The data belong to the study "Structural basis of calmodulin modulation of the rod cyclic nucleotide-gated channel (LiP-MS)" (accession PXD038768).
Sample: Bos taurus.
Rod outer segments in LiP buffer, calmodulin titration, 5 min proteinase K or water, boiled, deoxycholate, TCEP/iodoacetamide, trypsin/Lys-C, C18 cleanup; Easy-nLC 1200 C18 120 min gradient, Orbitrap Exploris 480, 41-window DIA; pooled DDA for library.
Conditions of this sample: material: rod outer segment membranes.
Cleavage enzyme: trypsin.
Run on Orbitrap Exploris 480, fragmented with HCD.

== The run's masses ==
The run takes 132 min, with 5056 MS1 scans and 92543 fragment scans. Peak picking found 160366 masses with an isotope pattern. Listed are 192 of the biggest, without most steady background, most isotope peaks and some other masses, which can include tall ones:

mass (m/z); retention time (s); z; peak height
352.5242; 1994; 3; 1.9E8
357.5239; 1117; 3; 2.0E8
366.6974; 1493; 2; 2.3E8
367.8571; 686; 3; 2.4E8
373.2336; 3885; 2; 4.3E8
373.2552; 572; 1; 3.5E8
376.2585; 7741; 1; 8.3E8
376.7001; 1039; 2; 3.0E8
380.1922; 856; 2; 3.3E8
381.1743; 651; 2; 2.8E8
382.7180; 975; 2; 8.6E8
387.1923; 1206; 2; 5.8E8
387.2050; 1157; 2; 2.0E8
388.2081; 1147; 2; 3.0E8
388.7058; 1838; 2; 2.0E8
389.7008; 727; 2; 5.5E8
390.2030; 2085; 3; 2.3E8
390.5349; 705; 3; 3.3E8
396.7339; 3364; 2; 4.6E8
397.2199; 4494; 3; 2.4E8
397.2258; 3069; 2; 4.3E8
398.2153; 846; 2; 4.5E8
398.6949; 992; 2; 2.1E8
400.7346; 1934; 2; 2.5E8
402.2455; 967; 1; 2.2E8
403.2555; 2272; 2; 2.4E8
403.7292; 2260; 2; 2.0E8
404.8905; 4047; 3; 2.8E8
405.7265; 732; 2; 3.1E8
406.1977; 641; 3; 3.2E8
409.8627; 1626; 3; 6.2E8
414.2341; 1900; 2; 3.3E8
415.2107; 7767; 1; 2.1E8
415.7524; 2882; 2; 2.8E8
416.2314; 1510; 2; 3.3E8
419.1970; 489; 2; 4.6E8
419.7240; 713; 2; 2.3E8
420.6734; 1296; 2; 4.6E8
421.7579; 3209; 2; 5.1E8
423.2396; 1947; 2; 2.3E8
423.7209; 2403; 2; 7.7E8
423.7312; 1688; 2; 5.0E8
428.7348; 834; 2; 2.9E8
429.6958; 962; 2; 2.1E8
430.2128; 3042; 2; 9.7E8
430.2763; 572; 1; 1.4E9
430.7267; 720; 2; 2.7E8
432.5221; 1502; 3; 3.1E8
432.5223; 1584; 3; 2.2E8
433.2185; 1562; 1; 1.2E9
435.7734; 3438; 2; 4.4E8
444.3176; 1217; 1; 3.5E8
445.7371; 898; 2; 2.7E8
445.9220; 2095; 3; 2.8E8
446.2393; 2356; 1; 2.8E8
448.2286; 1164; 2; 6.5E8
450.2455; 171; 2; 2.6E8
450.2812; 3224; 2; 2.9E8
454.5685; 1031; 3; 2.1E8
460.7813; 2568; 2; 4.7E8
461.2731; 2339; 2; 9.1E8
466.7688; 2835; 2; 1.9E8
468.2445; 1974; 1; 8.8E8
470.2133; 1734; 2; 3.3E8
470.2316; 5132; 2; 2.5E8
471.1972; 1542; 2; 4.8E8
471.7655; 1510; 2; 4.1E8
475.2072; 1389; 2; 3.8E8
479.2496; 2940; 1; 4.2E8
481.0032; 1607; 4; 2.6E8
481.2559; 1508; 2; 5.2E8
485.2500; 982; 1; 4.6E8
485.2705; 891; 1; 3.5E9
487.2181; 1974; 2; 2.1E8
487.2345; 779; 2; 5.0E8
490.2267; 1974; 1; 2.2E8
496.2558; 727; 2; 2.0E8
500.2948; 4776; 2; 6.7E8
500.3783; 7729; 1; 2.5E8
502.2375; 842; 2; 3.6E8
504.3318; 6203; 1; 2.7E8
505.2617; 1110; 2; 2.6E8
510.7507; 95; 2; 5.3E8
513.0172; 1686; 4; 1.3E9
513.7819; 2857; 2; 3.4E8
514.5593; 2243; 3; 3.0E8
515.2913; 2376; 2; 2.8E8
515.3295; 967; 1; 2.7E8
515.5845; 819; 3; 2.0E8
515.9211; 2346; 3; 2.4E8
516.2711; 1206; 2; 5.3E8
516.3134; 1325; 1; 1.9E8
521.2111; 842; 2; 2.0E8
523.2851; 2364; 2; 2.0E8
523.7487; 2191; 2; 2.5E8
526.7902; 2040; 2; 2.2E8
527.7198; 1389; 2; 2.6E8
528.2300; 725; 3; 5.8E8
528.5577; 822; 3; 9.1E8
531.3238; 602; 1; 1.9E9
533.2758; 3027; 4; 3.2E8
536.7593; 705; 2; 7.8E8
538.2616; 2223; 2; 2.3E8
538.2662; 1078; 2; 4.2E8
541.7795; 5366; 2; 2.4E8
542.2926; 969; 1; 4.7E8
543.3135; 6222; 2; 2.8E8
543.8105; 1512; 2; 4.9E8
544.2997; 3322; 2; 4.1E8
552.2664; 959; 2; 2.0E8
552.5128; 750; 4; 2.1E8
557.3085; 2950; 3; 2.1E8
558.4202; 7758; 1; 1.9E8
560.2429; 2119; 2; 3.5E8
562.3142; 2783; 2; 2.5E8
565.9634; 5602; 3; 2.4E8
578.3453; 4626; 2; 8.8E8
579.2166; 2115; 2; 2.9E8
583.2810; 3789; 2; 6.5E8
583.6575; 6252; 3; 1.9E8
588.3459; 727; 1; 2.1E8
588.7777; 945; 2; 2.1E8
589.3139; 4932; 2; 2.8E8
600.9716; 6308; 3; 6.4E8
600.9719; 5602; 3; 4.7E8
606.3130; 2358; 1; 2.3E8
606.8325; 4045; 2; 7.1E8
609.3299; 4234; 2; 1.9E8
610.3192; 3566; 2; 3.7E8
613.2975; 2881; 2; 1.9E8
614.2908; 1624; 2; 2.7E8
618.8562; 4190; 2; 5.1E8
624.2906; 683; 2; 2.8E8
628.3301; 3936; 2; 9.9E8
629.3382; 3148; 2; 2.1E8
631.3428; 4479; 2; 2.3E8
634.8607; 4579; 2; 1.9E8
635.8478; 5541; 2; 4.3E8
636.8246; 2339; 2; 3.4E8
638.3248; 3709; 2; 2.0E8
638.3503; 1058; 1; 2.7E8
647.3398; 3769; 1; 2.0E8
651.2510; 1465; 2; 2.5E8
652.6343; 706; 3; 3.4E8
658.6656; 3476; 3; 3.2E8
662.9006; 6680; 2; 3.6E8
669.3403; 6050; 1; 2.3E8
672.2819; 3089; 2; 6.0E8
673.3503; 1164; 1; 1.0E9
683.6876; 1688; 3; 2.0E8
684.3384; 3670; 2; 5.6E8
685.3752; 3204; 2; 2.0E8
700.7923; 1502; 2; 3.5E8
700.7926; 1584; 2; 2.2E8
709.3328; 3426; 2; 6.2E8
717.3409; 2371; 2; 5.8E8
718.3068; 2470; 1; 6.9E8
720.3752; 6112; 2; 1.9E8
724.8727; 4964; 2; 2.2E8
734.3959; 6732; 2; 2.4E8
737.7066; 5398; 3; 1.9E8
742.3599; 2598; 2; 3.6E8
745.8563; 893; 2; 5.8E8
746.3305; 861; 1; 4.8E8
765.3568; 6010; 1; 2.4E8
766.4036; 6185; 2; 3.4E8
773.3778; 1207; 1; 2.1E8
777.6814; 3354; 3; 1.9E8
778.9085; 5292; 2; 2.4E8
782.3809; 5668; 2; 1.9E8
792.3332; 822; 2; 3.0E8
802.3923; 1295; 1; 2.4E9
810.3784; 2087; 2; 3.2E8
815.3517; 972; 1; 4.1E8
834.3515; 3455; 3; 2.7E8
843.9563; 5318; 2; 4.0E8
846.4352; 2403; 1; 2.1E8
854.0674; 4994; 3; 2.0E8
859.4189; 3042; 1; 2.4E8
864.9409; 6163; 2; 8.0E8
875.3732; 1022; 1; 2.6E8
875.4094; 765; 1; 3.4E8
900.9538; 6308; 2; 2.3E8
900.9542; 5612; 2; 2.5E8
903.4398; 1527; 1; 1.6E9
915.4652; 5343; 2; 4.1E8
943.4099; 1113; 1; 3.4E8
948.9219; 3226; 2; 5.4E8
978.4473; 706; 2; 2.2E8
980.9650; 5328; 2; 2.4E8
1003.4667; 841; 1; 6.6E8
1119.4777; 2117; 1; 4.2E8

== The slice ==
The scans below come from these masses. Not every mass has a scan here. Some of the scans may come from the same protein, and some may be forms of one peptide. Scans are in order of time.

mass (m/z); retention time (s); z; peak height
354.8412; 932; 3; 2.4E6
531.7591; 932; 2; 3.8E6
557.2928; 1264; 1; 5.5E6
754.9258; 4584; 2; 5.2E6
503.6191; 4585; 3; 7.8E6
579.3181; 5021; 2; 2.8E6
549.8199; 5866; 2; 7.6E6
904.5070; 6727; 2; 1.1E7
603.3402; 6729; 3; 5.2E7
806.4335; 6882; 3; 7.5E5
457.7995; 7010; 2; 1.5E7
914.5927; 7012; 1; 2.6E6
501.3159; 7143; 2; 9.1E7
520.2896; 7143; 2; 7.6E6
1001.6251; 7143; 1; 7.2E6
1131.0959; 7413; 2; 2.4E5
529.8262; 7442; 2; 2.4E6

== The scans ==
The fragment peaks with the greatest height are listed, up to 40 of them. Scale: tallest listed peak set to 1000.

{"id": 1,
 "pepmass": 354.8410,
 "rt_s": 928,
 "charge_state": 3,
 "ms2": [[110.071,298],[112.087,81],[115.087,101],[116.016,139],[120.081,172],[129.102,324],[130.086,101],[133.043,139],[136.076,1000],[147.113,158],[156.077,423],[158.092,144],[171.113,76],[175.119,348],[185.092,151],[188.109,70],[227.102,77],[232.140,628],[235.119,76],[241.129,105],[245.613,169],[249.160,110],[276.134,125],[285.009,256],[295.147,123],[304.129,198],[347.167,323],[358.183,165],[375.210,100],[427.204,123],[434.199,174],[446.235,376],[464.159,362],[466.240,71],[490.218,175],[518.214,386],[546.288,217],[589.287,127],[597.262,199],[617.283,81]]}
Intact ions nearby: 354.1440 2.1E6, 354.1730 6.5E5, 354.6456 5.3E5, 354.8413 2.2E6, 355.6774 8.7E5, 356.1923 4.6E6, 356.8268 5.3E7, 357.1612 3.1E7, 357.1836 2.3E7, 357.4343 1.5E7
Shortlist:
1. SRNC(+57.02)VVDGR [0.99]
Source protein: Retinal guanylyl cyclase 1 (GUCY2D, P55203) (or a close relative)
Annotated peaks: [(112.087, "R-NH3 immonium"), (133.043, "C(cam) immonium"), (158.092, "y1-NH3"), (175.119, "y1"), (232.140, "y2"), (347.167, "y3"), (358.183, "b3"), (446.235, "y4"), (490.218, "a4"), (518.214, "b4"), (589.287, "a5"), (617.283, "b5")]

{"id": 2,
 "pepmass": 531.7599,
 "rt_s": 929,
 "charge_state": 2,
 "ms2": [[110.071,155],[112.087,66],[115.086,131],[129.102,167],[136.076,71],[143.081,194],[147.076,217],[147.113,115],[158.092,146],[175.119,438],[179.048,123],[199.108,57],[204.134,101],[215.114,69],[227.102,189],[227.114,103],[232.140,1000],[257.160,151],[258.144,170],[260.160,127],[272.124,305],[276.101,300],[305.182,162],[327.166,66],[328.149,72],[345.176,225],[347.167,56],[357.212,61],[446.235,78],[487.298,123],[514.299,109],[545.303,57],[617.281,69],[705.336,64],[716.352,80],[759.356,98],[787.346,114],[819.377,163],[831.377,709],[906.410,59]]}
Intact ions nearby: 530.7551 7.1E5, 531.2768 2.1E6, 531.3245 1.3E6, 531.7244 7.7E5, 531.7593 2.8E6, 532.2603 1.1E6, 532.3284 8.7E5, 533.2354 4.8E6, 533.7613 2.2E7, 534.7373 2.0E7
The same neutral mass as scan 1, at another charge and at about the same time. Shared peaks include that scan's b5, y1, y2, y3 and y4.
Shortlist:
1. SRNC(+57.02)VVDGR [0.99]
Source protein: Retinal guanylyl cyclase 1 (GUCY2D, P55203) (or a close relative)
Annotated peaks: [(112.087, "R-NH3 immonium"), (158.092, "y1-NH3"), (175.119, "y1"), (215.114, "y2-NH3"), (227.114, "b2-NH3"), (232.140, "y2"), (272.124, "int(VDG)"), (347.167, "y3"), (446.235, "y4"), (545.303, "y5"), (617.281, "b5"), (705.336, "y6"), (716.352, "b6"), (819.377, "y7"), (831.377, "b7")]

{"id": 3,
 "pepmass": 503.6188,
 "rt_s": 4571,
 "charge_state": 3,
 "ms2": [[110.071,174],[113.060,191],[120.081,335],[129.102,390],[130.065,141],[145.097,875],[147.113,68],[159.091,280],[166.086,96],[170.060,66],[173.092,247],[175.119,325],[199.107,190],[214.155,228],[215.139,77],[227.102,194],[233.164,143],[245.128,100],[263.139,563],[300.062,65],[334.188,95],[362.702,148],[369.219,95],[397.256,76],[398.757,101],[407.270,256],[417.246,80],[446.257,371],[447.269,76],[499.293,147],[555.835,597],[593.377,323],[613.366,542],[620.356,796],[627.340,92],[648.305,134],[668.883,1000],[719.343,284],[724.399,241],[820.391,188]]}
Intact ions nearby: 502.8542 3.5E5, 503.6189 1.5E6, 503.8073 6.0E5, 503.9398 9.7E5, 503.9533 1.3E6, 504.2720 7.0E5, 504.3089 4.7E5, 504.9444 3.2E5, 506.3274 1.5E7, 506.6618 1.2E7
Shortlist:
1. TAPELLRDPVLER [0.99]
Source protein: Retinal guanylyl cyclase 1 (GUCY2D, P55203)
Annotated peaks: [(145.097, "a2"), (173.092, "b2"), (175.119, "y1"), (199.107, "int(PE-CO)"), (227.102, "int(PE)"), (417.246, "y3"), (446.257, "y11+++"), (499.293, "y8++"), (555.835, "y9++"), (613.366, "y5"), (620.356, "y10++"), (668.883, "y11++"), (724.399, "int(PELLRD)")]

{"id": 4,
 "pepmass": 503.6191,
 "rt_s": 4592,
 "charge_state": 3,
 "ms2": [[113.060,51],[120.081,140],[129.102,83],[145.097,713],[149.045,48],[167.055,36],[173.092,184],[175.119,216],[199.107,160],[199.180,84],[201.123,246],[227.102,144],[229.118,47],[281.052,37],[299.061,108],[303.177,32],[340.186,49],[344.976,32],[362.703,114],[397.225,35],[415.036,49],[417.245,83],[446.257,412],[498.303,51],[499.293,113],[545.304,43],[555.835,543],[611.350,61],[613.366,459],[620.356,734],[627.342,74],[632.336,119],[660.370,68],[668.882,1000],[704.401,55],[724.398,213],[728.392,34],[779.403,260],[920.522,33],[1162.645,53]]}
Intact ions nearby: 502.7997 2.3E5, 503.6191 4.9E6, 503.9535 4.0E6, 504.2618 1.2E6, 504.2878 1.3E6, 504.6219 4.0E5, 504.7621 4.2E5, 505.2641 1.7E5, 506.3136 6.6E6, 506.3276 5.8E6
The same precursor as scan 3 and at about the same time. The peaks in common include scan 3's y1, y3, y5, y8++, y9++, y10++, y11++ and y11+++.
Shortlist:
1. TAPELLRDPVLER [0.99]
Source protein: Retinal guanylyl cyclase 1 (GUCY2D, P55203)
Annotated peaks: [(145.097, "a2"), (173.092, "b2"), (175.119, "y1"), (199.107, "int(PE-CO)"), (227.102, "int(PE)"), (340.186, "int(PEL)"), (417.245, "y3"), (446.257, "y11+++"), (498.303, "y4-H2O"), (499.293, "y8++"), (555.835, "y9++"), (611.350, "y10-H2O++"), (613.366, "y5"), (620.356, "y10++"), (660.370, "y11-NH3++"), (668.882, "y11++"), (704.401, "y12++"), (724.398, "int(PELLRD)"), (728.392, "y6")]

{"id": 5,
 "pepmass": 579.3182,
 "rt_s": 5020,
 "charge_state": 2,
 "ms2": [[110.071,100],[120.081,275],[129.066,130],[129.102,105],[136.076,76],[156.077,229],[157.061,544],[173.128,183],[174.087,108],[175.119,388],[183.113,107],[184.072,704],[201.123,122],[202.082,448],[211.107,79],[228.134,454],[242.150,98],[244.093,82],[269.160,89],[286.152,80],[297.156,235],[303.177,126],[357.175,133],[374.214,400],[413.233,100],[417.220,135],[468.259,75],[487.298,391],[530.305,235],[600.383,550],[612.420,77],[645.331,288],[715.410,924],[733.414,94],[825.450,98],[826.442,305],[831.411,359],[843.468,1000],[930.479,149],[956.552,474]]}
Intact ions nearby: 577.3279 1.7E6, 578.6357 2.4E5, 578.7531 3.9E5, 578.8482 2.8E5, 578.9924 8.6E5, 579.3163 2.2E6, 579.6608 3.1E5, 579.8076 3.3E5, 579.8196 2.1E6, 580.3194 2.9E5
Shortlist:
1. (+57.02)-GSLQDLLAQR [0.70]
Source protein: Retinal guanylyl cyclase 1 (GUCY2D, P55203), if the peptide is right
Annotated peaks: [(173.128, "int(SL-CO)"), (174.087, "a2"), (175.119, "y1"), (183.113, "int(SL-H2O)"), (184.072, "b2-H2O"), (201.123, "int(SL)"), (202.082, "b2"), (242.150, "int(LQ)"), (244.093, "int(QD)"), (286.152, "y2-NH3"), (297.156, "b3-H2O"), (303.177, "y2"), (357.175, "int(LQD)"), (374.214, "y3"), (413.233, "y7-H2O++"), (487.298, "y4"), (600.383, "y5"), (715.410, "y6"), (825.450, "y7-H2O"), (826.442, "y7-NH3"), (843.468, "y7"), (956.552, "y8")]

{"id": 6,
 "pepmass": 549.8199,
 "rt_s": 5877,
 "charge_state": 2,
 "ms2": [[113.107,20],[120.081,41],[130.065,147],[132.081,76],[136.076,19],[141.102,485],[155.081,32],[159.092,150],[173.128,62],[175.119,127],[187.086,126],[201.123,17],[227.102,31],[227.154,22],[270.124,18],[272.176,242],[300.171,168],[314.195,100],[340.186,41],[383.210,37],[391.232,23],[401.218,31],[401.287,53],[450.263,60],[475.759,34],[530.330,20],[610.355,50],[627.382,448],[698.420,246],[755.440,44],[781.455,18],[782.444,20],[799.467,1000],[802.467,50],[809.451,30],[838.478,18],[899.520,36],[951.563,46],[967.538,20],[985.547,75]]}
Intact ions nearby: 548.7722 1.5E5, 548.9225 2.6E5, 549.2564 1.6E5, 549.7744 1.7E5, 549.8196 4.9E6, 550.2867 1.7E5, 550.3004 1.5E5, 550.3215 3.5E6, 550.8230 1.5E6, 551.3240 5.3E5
Shortlist:
1. LWTAPELLR [0.99]
Source protein: Retinal guanylyl cyclase 1 (GUCY2D, P55203) (or a close relative)
Annotated peaks: [(159.092, "W immonium"), (175.119, "y1"), (227.102, "int(PE)"), (272.176, "a2"), (300.171, "b2"), (314.195, "y5++"), (340.186, "int(PEL)"), (383.210, "b3-H2O"), (391.232, "y7-H2O++"), (401.218, "b3"), (401.287, "y3"), (530.330, "y4"), (610.355, "y5-NH3"), (627.382, "y5"), (698.420, "y6"), (781.455, "y7-H2O"), (782.444, "y7-NH3"), (799.467, "y7"), (967.538, "y8-H2O"), (985.547, "y8")]

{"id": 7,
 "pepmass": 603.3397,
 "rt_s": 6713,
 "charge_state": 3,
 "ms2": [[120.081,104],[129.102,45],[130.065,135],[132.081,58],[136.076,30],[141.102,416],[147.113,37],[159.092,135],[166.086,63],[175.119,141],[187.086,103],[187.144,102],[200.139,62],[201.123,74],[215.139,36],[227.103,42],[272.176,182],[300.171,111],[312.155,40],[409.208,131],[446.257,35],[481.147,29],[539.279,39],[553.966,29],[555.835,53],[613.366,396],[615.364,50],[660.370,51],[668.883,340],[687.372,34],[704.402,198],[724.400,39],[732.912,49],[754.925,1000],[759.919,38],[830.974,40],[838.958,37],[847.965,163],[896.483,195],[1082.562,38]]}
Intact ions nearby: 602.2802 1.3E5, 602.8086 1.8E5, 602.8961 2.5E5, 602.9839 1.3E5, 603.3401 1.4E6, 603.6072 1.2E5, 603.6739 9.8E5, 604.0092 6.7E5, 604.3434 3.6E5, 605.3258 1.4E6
Against scan 4, this peptide measures about 299.16 Da heavier. The peaks in common include scan 4's y1, y5, y9++, y11++ and y12++.
Shortlist:
1. LWTAPELLRDPVLER [0.99]
Source protein: Retinal guanylyl cyclase 1 (GUCY2D, P55203)
Annotated peaks: [(159.092, "W immonium"), (175.119, "y1"), (227.103, "int(PE)"), (272.176, "a2"), (300.171, "b2"), (312.155, "int(DPV)"), (555.835, "y9++"), (613.366, "y5"), (660.370, "y11-NH3++"), (668.883, "y11++"), (704.402, "y12++"), (724.400, "int(PELLRD)"), (754.925, "y13++"), (838.958, "y14-H2O++"), (847.965, "y14++")]

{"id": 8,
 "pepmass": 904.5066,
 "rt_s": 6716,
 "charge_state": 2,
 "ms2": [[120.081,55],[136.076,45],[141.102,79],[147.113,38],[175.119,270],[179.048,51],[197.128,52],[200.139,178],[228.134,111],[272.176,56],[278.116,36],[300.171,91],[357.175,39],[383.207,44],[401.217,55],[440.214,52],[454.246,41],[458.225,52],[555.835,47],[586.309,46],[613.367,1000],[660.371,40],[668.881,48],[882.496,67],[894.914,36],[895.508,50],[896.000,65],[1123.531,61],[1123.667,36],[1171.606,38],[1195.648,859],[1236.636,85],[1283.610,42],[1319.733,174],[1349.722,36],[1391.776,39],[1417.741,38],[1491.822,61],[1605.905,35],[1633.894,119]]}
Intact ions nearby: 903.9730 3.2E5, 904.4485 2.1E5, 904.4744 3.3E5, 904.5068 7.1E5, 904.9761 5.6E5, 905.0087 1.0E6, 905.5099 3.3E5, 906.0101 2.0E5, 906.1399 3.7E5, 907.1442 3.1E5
Same neutral mass as scan 7, in a different charge state and at about the same time. Shared peaks include scan 7's b2, y1, y5, y9++ and y11++.
Shortlist:
1. LWTAPELLRDPVLER [0.99]
Source protein: Retinal guanylyl cyclase 1 (GUCY2D, P55203)
Annotated peaks: [(175.119, "y1"), (197.128, "int(PV)"), (272.176, "a2"), (300.171, "b2"), (383.207, "b3-H2O"), (401.217, "b3"), (454.246, "b4-H2O"), (555.835, "y9++"), (613.367, "y5"), (660.371, "y11-NH3++"), (668.881, "y11++"), (895.508, "prec-H2O++"), (896.000, "prec-NH3++"), (1195.648, "b10"), (1319.733, "y11-NH3"), (1391.776, "b12"), (1491.822, "y13-NH3"), (1605.905, "a14"), (1633.894, "b14")]

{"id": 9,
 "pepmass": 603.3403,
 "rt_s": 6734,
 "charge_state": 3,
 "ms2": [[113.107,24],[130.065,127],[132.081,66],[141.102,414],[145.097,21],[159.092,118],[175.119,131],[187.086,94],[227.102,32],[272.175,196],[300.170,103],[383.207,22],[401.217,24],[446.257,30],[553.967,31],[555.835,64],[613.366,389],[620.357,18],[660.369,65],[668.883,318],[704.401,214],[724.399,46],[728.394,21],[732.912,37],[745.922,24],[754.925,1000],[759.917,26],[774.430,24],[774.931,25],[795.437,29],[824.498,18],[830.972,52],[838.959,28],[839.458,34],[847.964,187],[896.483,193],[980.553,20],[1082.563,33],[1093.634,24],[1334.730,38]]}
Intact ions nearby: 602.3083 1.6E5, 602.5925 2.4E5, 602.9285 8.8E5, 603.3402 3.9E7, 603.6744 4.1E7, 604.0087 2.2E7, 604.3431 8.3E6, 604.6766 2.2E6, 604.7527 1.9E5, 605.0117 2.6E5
The same neutral mass as scan 8, in a different charge state and at about the same time. Recurring here: scan 8's b2, b3, y1, y5, y9++ and y11++.
Shortlist:
1. LWTAPELLRDPVLER [0.99]
Source protein: Retinal guanylyl cyclase 1 (GUCY2D, P55203)
Annotated peaks: [(159.092, "W immonium"), (175.119, "y1"), (227.102, "int(PE)"), (272.175, "a2"), (300.170, "b2"), (383.207, "b3-H2O"), (401.217, "b3"), (555.835, "y9++"), (613.366, "y5"), (620.357, "y10++"), (660.369, "y11-NH3++"), (668.883, "y11++"), (704.401, "y12++"), (724.399, "int(PELLRD)"), (728.394, "y6"), (745.922, "y13-H2O++"), (754.925, "y13++"), (838.959, "y14-H2O++"), (839.458, "y14-NH3++"), (847.964, "y14++"), (980.553, "y8-NH3"), (1093.634, "y9-NH3")]

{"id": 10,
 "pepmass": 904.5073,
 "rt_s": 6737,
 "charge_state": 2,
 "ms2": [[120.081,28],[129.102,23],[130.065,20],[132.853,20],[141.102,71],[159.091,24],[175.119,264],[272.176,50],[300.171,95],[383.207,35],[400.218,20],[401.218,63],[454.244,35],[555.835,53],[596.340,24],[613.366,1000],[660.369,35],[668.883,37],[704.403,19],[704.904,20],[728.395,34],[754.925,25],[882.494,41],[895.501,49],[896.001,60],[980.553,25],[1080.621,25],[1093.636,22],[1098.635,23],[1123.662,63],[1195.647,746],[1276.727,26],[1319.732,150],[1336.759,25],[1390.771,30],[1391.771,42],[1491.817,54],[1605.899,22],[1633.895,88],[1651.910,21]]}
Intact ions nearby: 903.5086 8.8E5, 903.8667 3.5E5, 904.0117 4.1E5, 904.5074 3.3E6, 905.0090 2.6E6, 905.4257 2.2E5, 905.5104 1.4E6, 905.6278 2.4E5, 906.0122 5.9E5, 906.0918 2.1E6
Same neutral mass as scan 9, at another charge and at about the same time. Shared peaks include scan 9's b3, y1, y5, y6, y9++, y11++, y12++ and y13++.
Shortlist:
1. LWTAPELLRDPVLER [0.99]
Source protein: Retinal guanylyl cyclase 1 (GUCY2D, P55203)
Annotated peaks: [(159.091, "W immonium"), (175.119, "y1"), (272.176, "a2"), (300.171, "b2"), (383.207, "b3-H2O"), (400.218, "y3-NH3"), (401.218, "b3"), (454.244, "b4-H2O"), (555.835, "y9++"), (596.340, "y5-NH3"), (613.366, "y5"), (660.369, "y11-NH3++"), (668.883, "y11++"), (704.403, "y12++"), (704.904, "y12++ isotope"), (728.395, "y6"), (754.925, "y13++"), (895.501, "prec-H2O++"), (896.001, "prec-NH3++"), (980.553, "y8-NH3"), (1080.621, "b9"), (1093.636, "y9-NH3"), (1195.647, "b10"), (1319.732, "y11-NH3"), (1336.759, "y11"), (1390.771, "y12-NH3"), (1391.771, "b12"), (1491.817, "y13-NH3"), (1605.899, "a14"), (1633.895, "b14")]

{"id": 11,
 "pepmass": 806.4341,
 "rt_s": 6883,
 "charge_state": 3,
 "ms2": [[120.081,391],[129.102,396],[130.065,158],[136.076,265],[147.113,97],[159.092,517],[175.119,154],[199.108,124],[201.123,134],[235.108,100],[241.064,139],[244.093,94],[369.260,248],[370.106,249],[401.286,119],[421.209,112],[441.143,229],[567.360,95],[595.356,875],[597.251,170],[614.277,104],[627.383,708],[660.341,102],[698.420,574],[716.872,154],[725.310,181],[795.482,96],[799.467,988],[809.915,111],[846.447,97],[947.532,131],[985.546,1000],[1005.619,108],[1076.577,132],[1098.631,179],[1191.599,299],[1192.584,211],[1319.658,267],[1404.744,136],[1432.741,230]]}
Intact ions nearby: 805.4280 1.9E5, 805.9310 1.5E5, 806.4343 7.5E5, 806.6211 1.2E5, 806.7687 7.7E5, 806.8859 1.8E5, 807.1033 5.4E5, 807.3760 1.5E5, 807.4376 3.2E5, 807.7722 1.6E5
Compared with scan 6, the neutral mass is about 1318.66 Da heavier. The peaks in common include that scan's y1, y3, y5, y6, y7 and y8.
Shortlist:
1. RVLPEPPSAEDQLWTAPELLR [0.99]
Source protein: Retinal guanylyl cyclase 1 (GUCY2D, P55203)
Annotated peaks: [(120.081, "b2-NH3++"), (159.092, "W immonium"), (175.119, "y1"), (244.093, "int(DQ)"), (369.260, "b3"), (401.286, "y3"), (421.209, "int(PEPP)"), (567.360, "a5"), (595.356, "b5"), (597.251, "int(PPSAED)"), (627.383, "y5"), (698.420, "y6"), (716.872, "b13++"), (799.467, "y7"), (809.915, "b14++"), (947.532, "b9"), (985.546, "y8"), (1076.577, "b10"), (1098.631, "y9"), (1191.599, "b11"), (1319.658, "b12"), (1404.744, "a13"), (1432.741, "b13")]

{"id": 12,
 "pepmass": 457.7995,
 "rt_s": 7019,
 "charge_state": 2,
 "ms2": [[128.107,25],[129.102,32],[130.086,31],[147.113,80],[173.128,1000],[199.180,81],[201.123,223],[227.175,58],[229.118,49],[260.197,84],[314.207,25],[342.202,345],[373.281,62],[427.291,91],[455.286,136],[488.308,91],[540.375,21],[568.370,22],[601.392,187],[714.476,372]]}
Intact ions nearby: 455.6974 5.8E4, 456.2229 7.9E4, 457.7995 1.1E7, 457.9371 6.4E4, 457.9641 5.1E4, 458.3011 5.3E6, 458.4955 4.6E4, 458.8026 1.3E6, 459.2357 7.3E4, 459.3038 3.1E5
Shortlist:
1. SLLLDLIK [0.99]
Source protein: Retinal guanylyl cyclase 1 (GUCY2D, P55203) (or a close relative)
Annotated peaks: [(129.102, "y1-H2O"), (130.086, "y1-NH3"), (147.113, "y1"), (173.128, "a2"), (199.180, "int(LL-CO)"), (201.123, "b2"), (227.175, "int(LL)"), (229.118, "int(LD)"), (260.197, "y2"), (314.207, "b3"), (342.202, "int(LLD)"), (373.281, "y3"), (427.291, "b4"), (455.286, "int(LLLD)"), (488.308, "y4"), (601.392, "y5"), (714.476, "y6")]

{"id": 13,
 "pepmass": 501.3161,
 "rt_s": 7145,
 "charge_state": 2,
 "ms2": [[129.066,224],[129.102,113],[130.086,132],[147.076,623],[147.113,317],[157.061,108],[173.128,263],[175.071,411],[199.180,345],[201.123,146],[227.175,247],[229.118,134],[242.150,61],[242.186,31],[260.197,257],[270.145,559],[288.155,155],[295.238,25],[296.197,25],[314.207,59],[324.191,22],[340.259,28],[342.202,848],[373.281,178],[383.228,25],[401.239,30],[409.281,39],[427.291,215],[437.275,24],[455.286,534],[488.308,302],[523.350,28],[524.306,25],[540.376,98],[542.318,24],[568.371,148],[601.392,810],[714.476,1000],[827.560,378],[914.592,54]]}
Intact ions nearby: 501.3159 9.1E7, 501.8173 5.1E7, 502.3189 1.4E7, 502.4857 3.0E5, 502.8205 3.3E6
Relative to scan 12, the neutral mass is about 87.03 Da heavier. The peaks in common include that scan's y1, y2, y3, y4, y5 and y6. Moved by the same mass: scan 12's b2 to 288.155 (b3 here), b3 to 401.239 (b4 here).
Shortlist:
1. SSLLLDLIK [0.99]
Source protein: Retinal guanylyl cyclase 1 (GUCY2D, P55203) (or a close relative)
Annotated peaks: [(129.102, "y1-H2O"), (130.086, "y1-NH3"), (147.076, "a2"), (147.113, "y1"), (157.061, "b2-H2O"), (173.128, "int(SL-CO)"), (175.071, "b2"), (199.180, "int(LL-CO)"), (201.123, "int(SL)"), (227.175, "int(LL)"), (229.118, "int(LD)"), (242.186, "y2-H2O"), (260.197, "y2"), (270.145, "b3-H2O"), (288.155, "b3"), (296.197, "int(SLL-H2O)"), (314.207, "int(SLL)"), (340.259, "int(LLL)"), (342.202, "int(LLD)"), (373.281, "y3"), (383.228, "b4-H2O"), (401.239, "b4"), (427.291, "int(SLLL)"), (455.286, "int(LLLD)"), (488.308, "y4"), (601.392, "y5"), (714.476, "y6"), (827.560, "y7"), (914.592, "y8")]

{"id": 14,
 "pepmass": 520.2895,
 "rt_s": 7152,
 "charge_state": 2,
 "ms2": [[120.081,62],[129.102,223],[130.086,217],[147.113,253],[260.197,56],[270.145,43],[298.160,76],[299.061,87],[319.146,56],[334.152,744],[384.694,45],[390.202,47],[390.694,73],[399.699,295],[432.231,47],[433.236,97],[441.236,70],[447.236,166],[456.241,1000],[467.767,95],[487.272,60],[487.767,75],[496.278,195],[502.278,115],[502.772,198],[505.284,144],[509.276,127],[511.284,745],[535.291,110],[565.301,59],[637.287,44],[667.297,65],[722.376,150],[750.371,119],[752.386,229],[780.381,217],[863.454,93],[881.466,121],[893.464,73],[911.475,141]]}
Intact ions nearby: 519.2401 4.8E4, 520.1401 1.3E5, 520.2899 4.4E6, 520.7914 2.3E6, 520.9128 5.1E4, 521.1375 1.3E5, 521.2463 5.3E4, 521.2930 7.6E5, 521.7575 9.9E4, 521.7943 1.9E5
Shortlist:
1. SSLLLDLIK, carrying a calcium ion in place of two protons (+37.947 Da) at an undetermined site [0.40]
Source protein: Retinal guanylyl cyclase 1 (GUCY2D, P55203) (or a close relative), if the peptide is right
Annotated peaks: [(129.102, "y1-H2O"), (130.086, "y1-NH3"), (147.113, "y1"), (260.197, "y2"), (270.145, "b3-H2O"), (467.767, "y8-H2O++"), (511.284, "prec-H2O++"), (667.297, "b6"), (752.386, "a7"), (780.381, "b7"), (893.464, "b8")]

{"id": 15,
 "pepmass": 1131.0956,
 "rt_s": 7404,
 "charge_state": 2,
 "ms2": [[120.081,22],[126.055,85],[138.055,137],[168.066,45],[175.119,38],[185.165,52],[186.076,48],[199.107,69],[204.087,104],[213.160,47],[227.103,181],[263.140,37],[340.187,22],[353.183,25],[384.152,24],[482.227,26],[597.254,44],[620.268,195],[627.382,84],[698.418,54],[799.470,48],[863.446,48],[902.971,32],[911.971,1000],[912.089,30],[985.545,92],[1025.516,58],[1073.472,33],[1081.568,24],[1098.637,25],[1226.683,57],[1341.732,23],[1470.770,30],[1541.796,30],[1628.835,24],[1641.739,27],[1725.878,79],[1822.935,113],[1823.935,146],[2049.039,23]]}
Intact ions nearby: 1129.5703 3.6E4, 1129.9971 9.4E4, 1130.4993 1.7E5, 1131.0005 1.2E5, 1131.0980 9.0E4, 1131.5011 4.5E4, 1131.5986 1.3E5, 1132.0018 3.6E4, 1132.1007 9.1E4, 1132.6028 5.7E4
Against scan 11, this peptide measures about 156.10 Da lighter. Recurring here: that scan's y1, y5, y6, y7, y8 and y9. Moved by the same mass: scan 11's b3 to 213.160 (b2 here).
Shortlist:
1. VLPEPPSAEDQLWTAPELLR [0.99]
Source protein: Retinal guanylyl cyclase 1 (GUCY2D, P55203)
Annotated peaks: [(175.119, "y1"), (185.165, "a2"), (199.107, "int(PE-CO)"), (213.160, "b2"), (227.103, "int(PE)"), (340.187, "int(LPE)"), (353.183, "int(PPSA)"), (482.227, "int(PPSAE)"), (597.254, "int(PPSAED)"), (627.382, "y5"), (698.418, "y6"), (799.470, "y7"), (863.446, "y15++"), (902.971, "y16-H2O++"), (911.971, "y16++"), (985.545, "y8"), (1081.568, "y19++"), (1098.637, "y9"), (1226.683, "y10"), (1341.732, "y11"), (1470.770, "y12"), (1541.796, "y13"), (1628.835, "y14"), (1725.878, "y15"), (1822.935, "y16"), (1823.935, "y16 isotope"), (2049.039, "y18")]

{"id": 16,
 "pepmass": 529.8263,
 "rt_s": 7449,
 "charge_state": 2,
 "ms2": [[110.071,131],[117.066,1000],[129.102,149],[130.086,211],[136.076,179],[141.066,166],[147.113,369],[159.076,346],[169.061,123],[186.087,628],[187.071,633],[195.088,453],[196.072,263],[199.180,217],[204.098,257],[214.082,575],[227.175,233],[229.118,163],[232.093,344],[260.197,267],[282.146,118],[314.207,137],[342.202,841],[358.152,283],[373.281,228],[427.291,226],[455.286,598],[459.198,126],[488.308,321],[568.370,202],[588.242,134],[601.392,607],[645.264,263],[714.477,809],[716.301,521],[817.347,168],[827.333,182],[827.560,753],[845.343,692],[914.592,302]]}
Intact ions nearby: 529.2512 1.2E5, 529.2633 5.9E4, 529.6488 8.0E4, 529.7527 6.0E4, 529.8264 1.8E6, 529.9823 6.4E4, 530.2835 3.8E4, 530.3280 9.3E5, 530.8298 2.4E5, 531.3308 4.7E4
Compared with scan 13, this peptide measures about 57.02 Da heavier. Shared peaks include scan 13's y1, y2, y3, y4, y5, y6, y7 and y8. Moved by the same mass: that scan's b2 to 232.093.
Shortlist:
1. (+57.02)-SSLLLDLIK [0.85]
Source protein: Retinal guanylyl cyclase 1 (GUCY2D, P55203) (or a close relative)
Annotated peaks: [(117.066, "a1"), (129.102, "y1-H2O"), (130.086, "y1-NH3"), (147.113, "y1"), (199.180, "int(LL-CO)"), (204.098, "a2"), (214.082, "b2-H2O"), (227.175, "int(LL)"), (229.118, "int(LD)"), (232.093, "b2"), (260.197, "y2"), (314.207, "int(SLL)"), (342.202, "int(LLD)"), (373.281, "y3"), (427.291, "int(SLLL)"), (455.286, "int(LLLD)"), (488.308, "y4"), (601.392, "y5"), (714.477, "y6"), (827.560, "y7"), (914.592, "y8")]

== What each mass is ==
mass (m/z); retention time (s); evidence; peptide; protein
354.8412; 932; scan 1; SRNC(+57.02)VVDGR; GUCY2D (or a close relative)
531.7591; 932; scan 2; SRNC(+57.02)VVDGR; GUCY2D (or a close relative)
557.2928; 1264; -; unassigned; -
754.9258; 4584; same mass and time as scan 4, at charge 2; TAPELLRDPVLER; GUCY2D
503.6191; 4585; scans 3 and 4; TAPELLRDPVLER; GUCY2D
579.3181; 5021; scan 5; (+57.02)-GSLQDLLAQR (uncertain); GUCY2D, if the peptide is right
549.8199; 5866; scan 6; LWTAPELLR; GUCY2D (or a close relative)
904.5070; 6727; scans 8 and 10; LWTAPELLRDPVLER; GUCY2D
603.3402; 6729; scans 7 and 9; LWTAPELLRDPVLER; GUCY2D
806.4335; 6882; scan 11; RVLPEPPSAEDQLWTAPELLR; GUCY2D
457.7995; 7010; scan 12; SLLLDLIK; GUCY2D (or a close relative)
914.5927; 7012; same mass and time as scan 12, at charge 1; SLLLDLIK; GUCY2D (or a close relative)
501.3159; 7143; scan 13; SSLLLDLIK; GUCY2D (or a close relative)
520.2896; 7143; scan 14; SSLLLDLIK and a calcium ion in place of two protons (+37.947 Da), position not fixed by the fragments (only a guess); GUCY2D (or a close relative), if the peptide is right
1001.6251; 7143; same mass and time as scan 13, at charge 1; SSLLLDLIK; GUCY2D (or a close relative)
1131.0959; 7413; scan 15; VLPEPPSAEDQLWTAPELLR; GUCY2D
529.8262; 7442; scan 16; (+57.02)-SSLLLDLIK; GUCY2D (or a close relative)

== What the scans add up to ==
- Scans 1, 2, 3, 4, 6, 7, 8, 9, 10, 11, 12, 13, 15 and 16: 8 peptides of Retinal guanylyl cyclase 1 (GUCY2D, P55203). These scans cover residues 649-657, 674-682 and 700-726 of its 1110 residues. 4 of the peptides could also come from a close relative. Scans 5 and 14 may belong here too.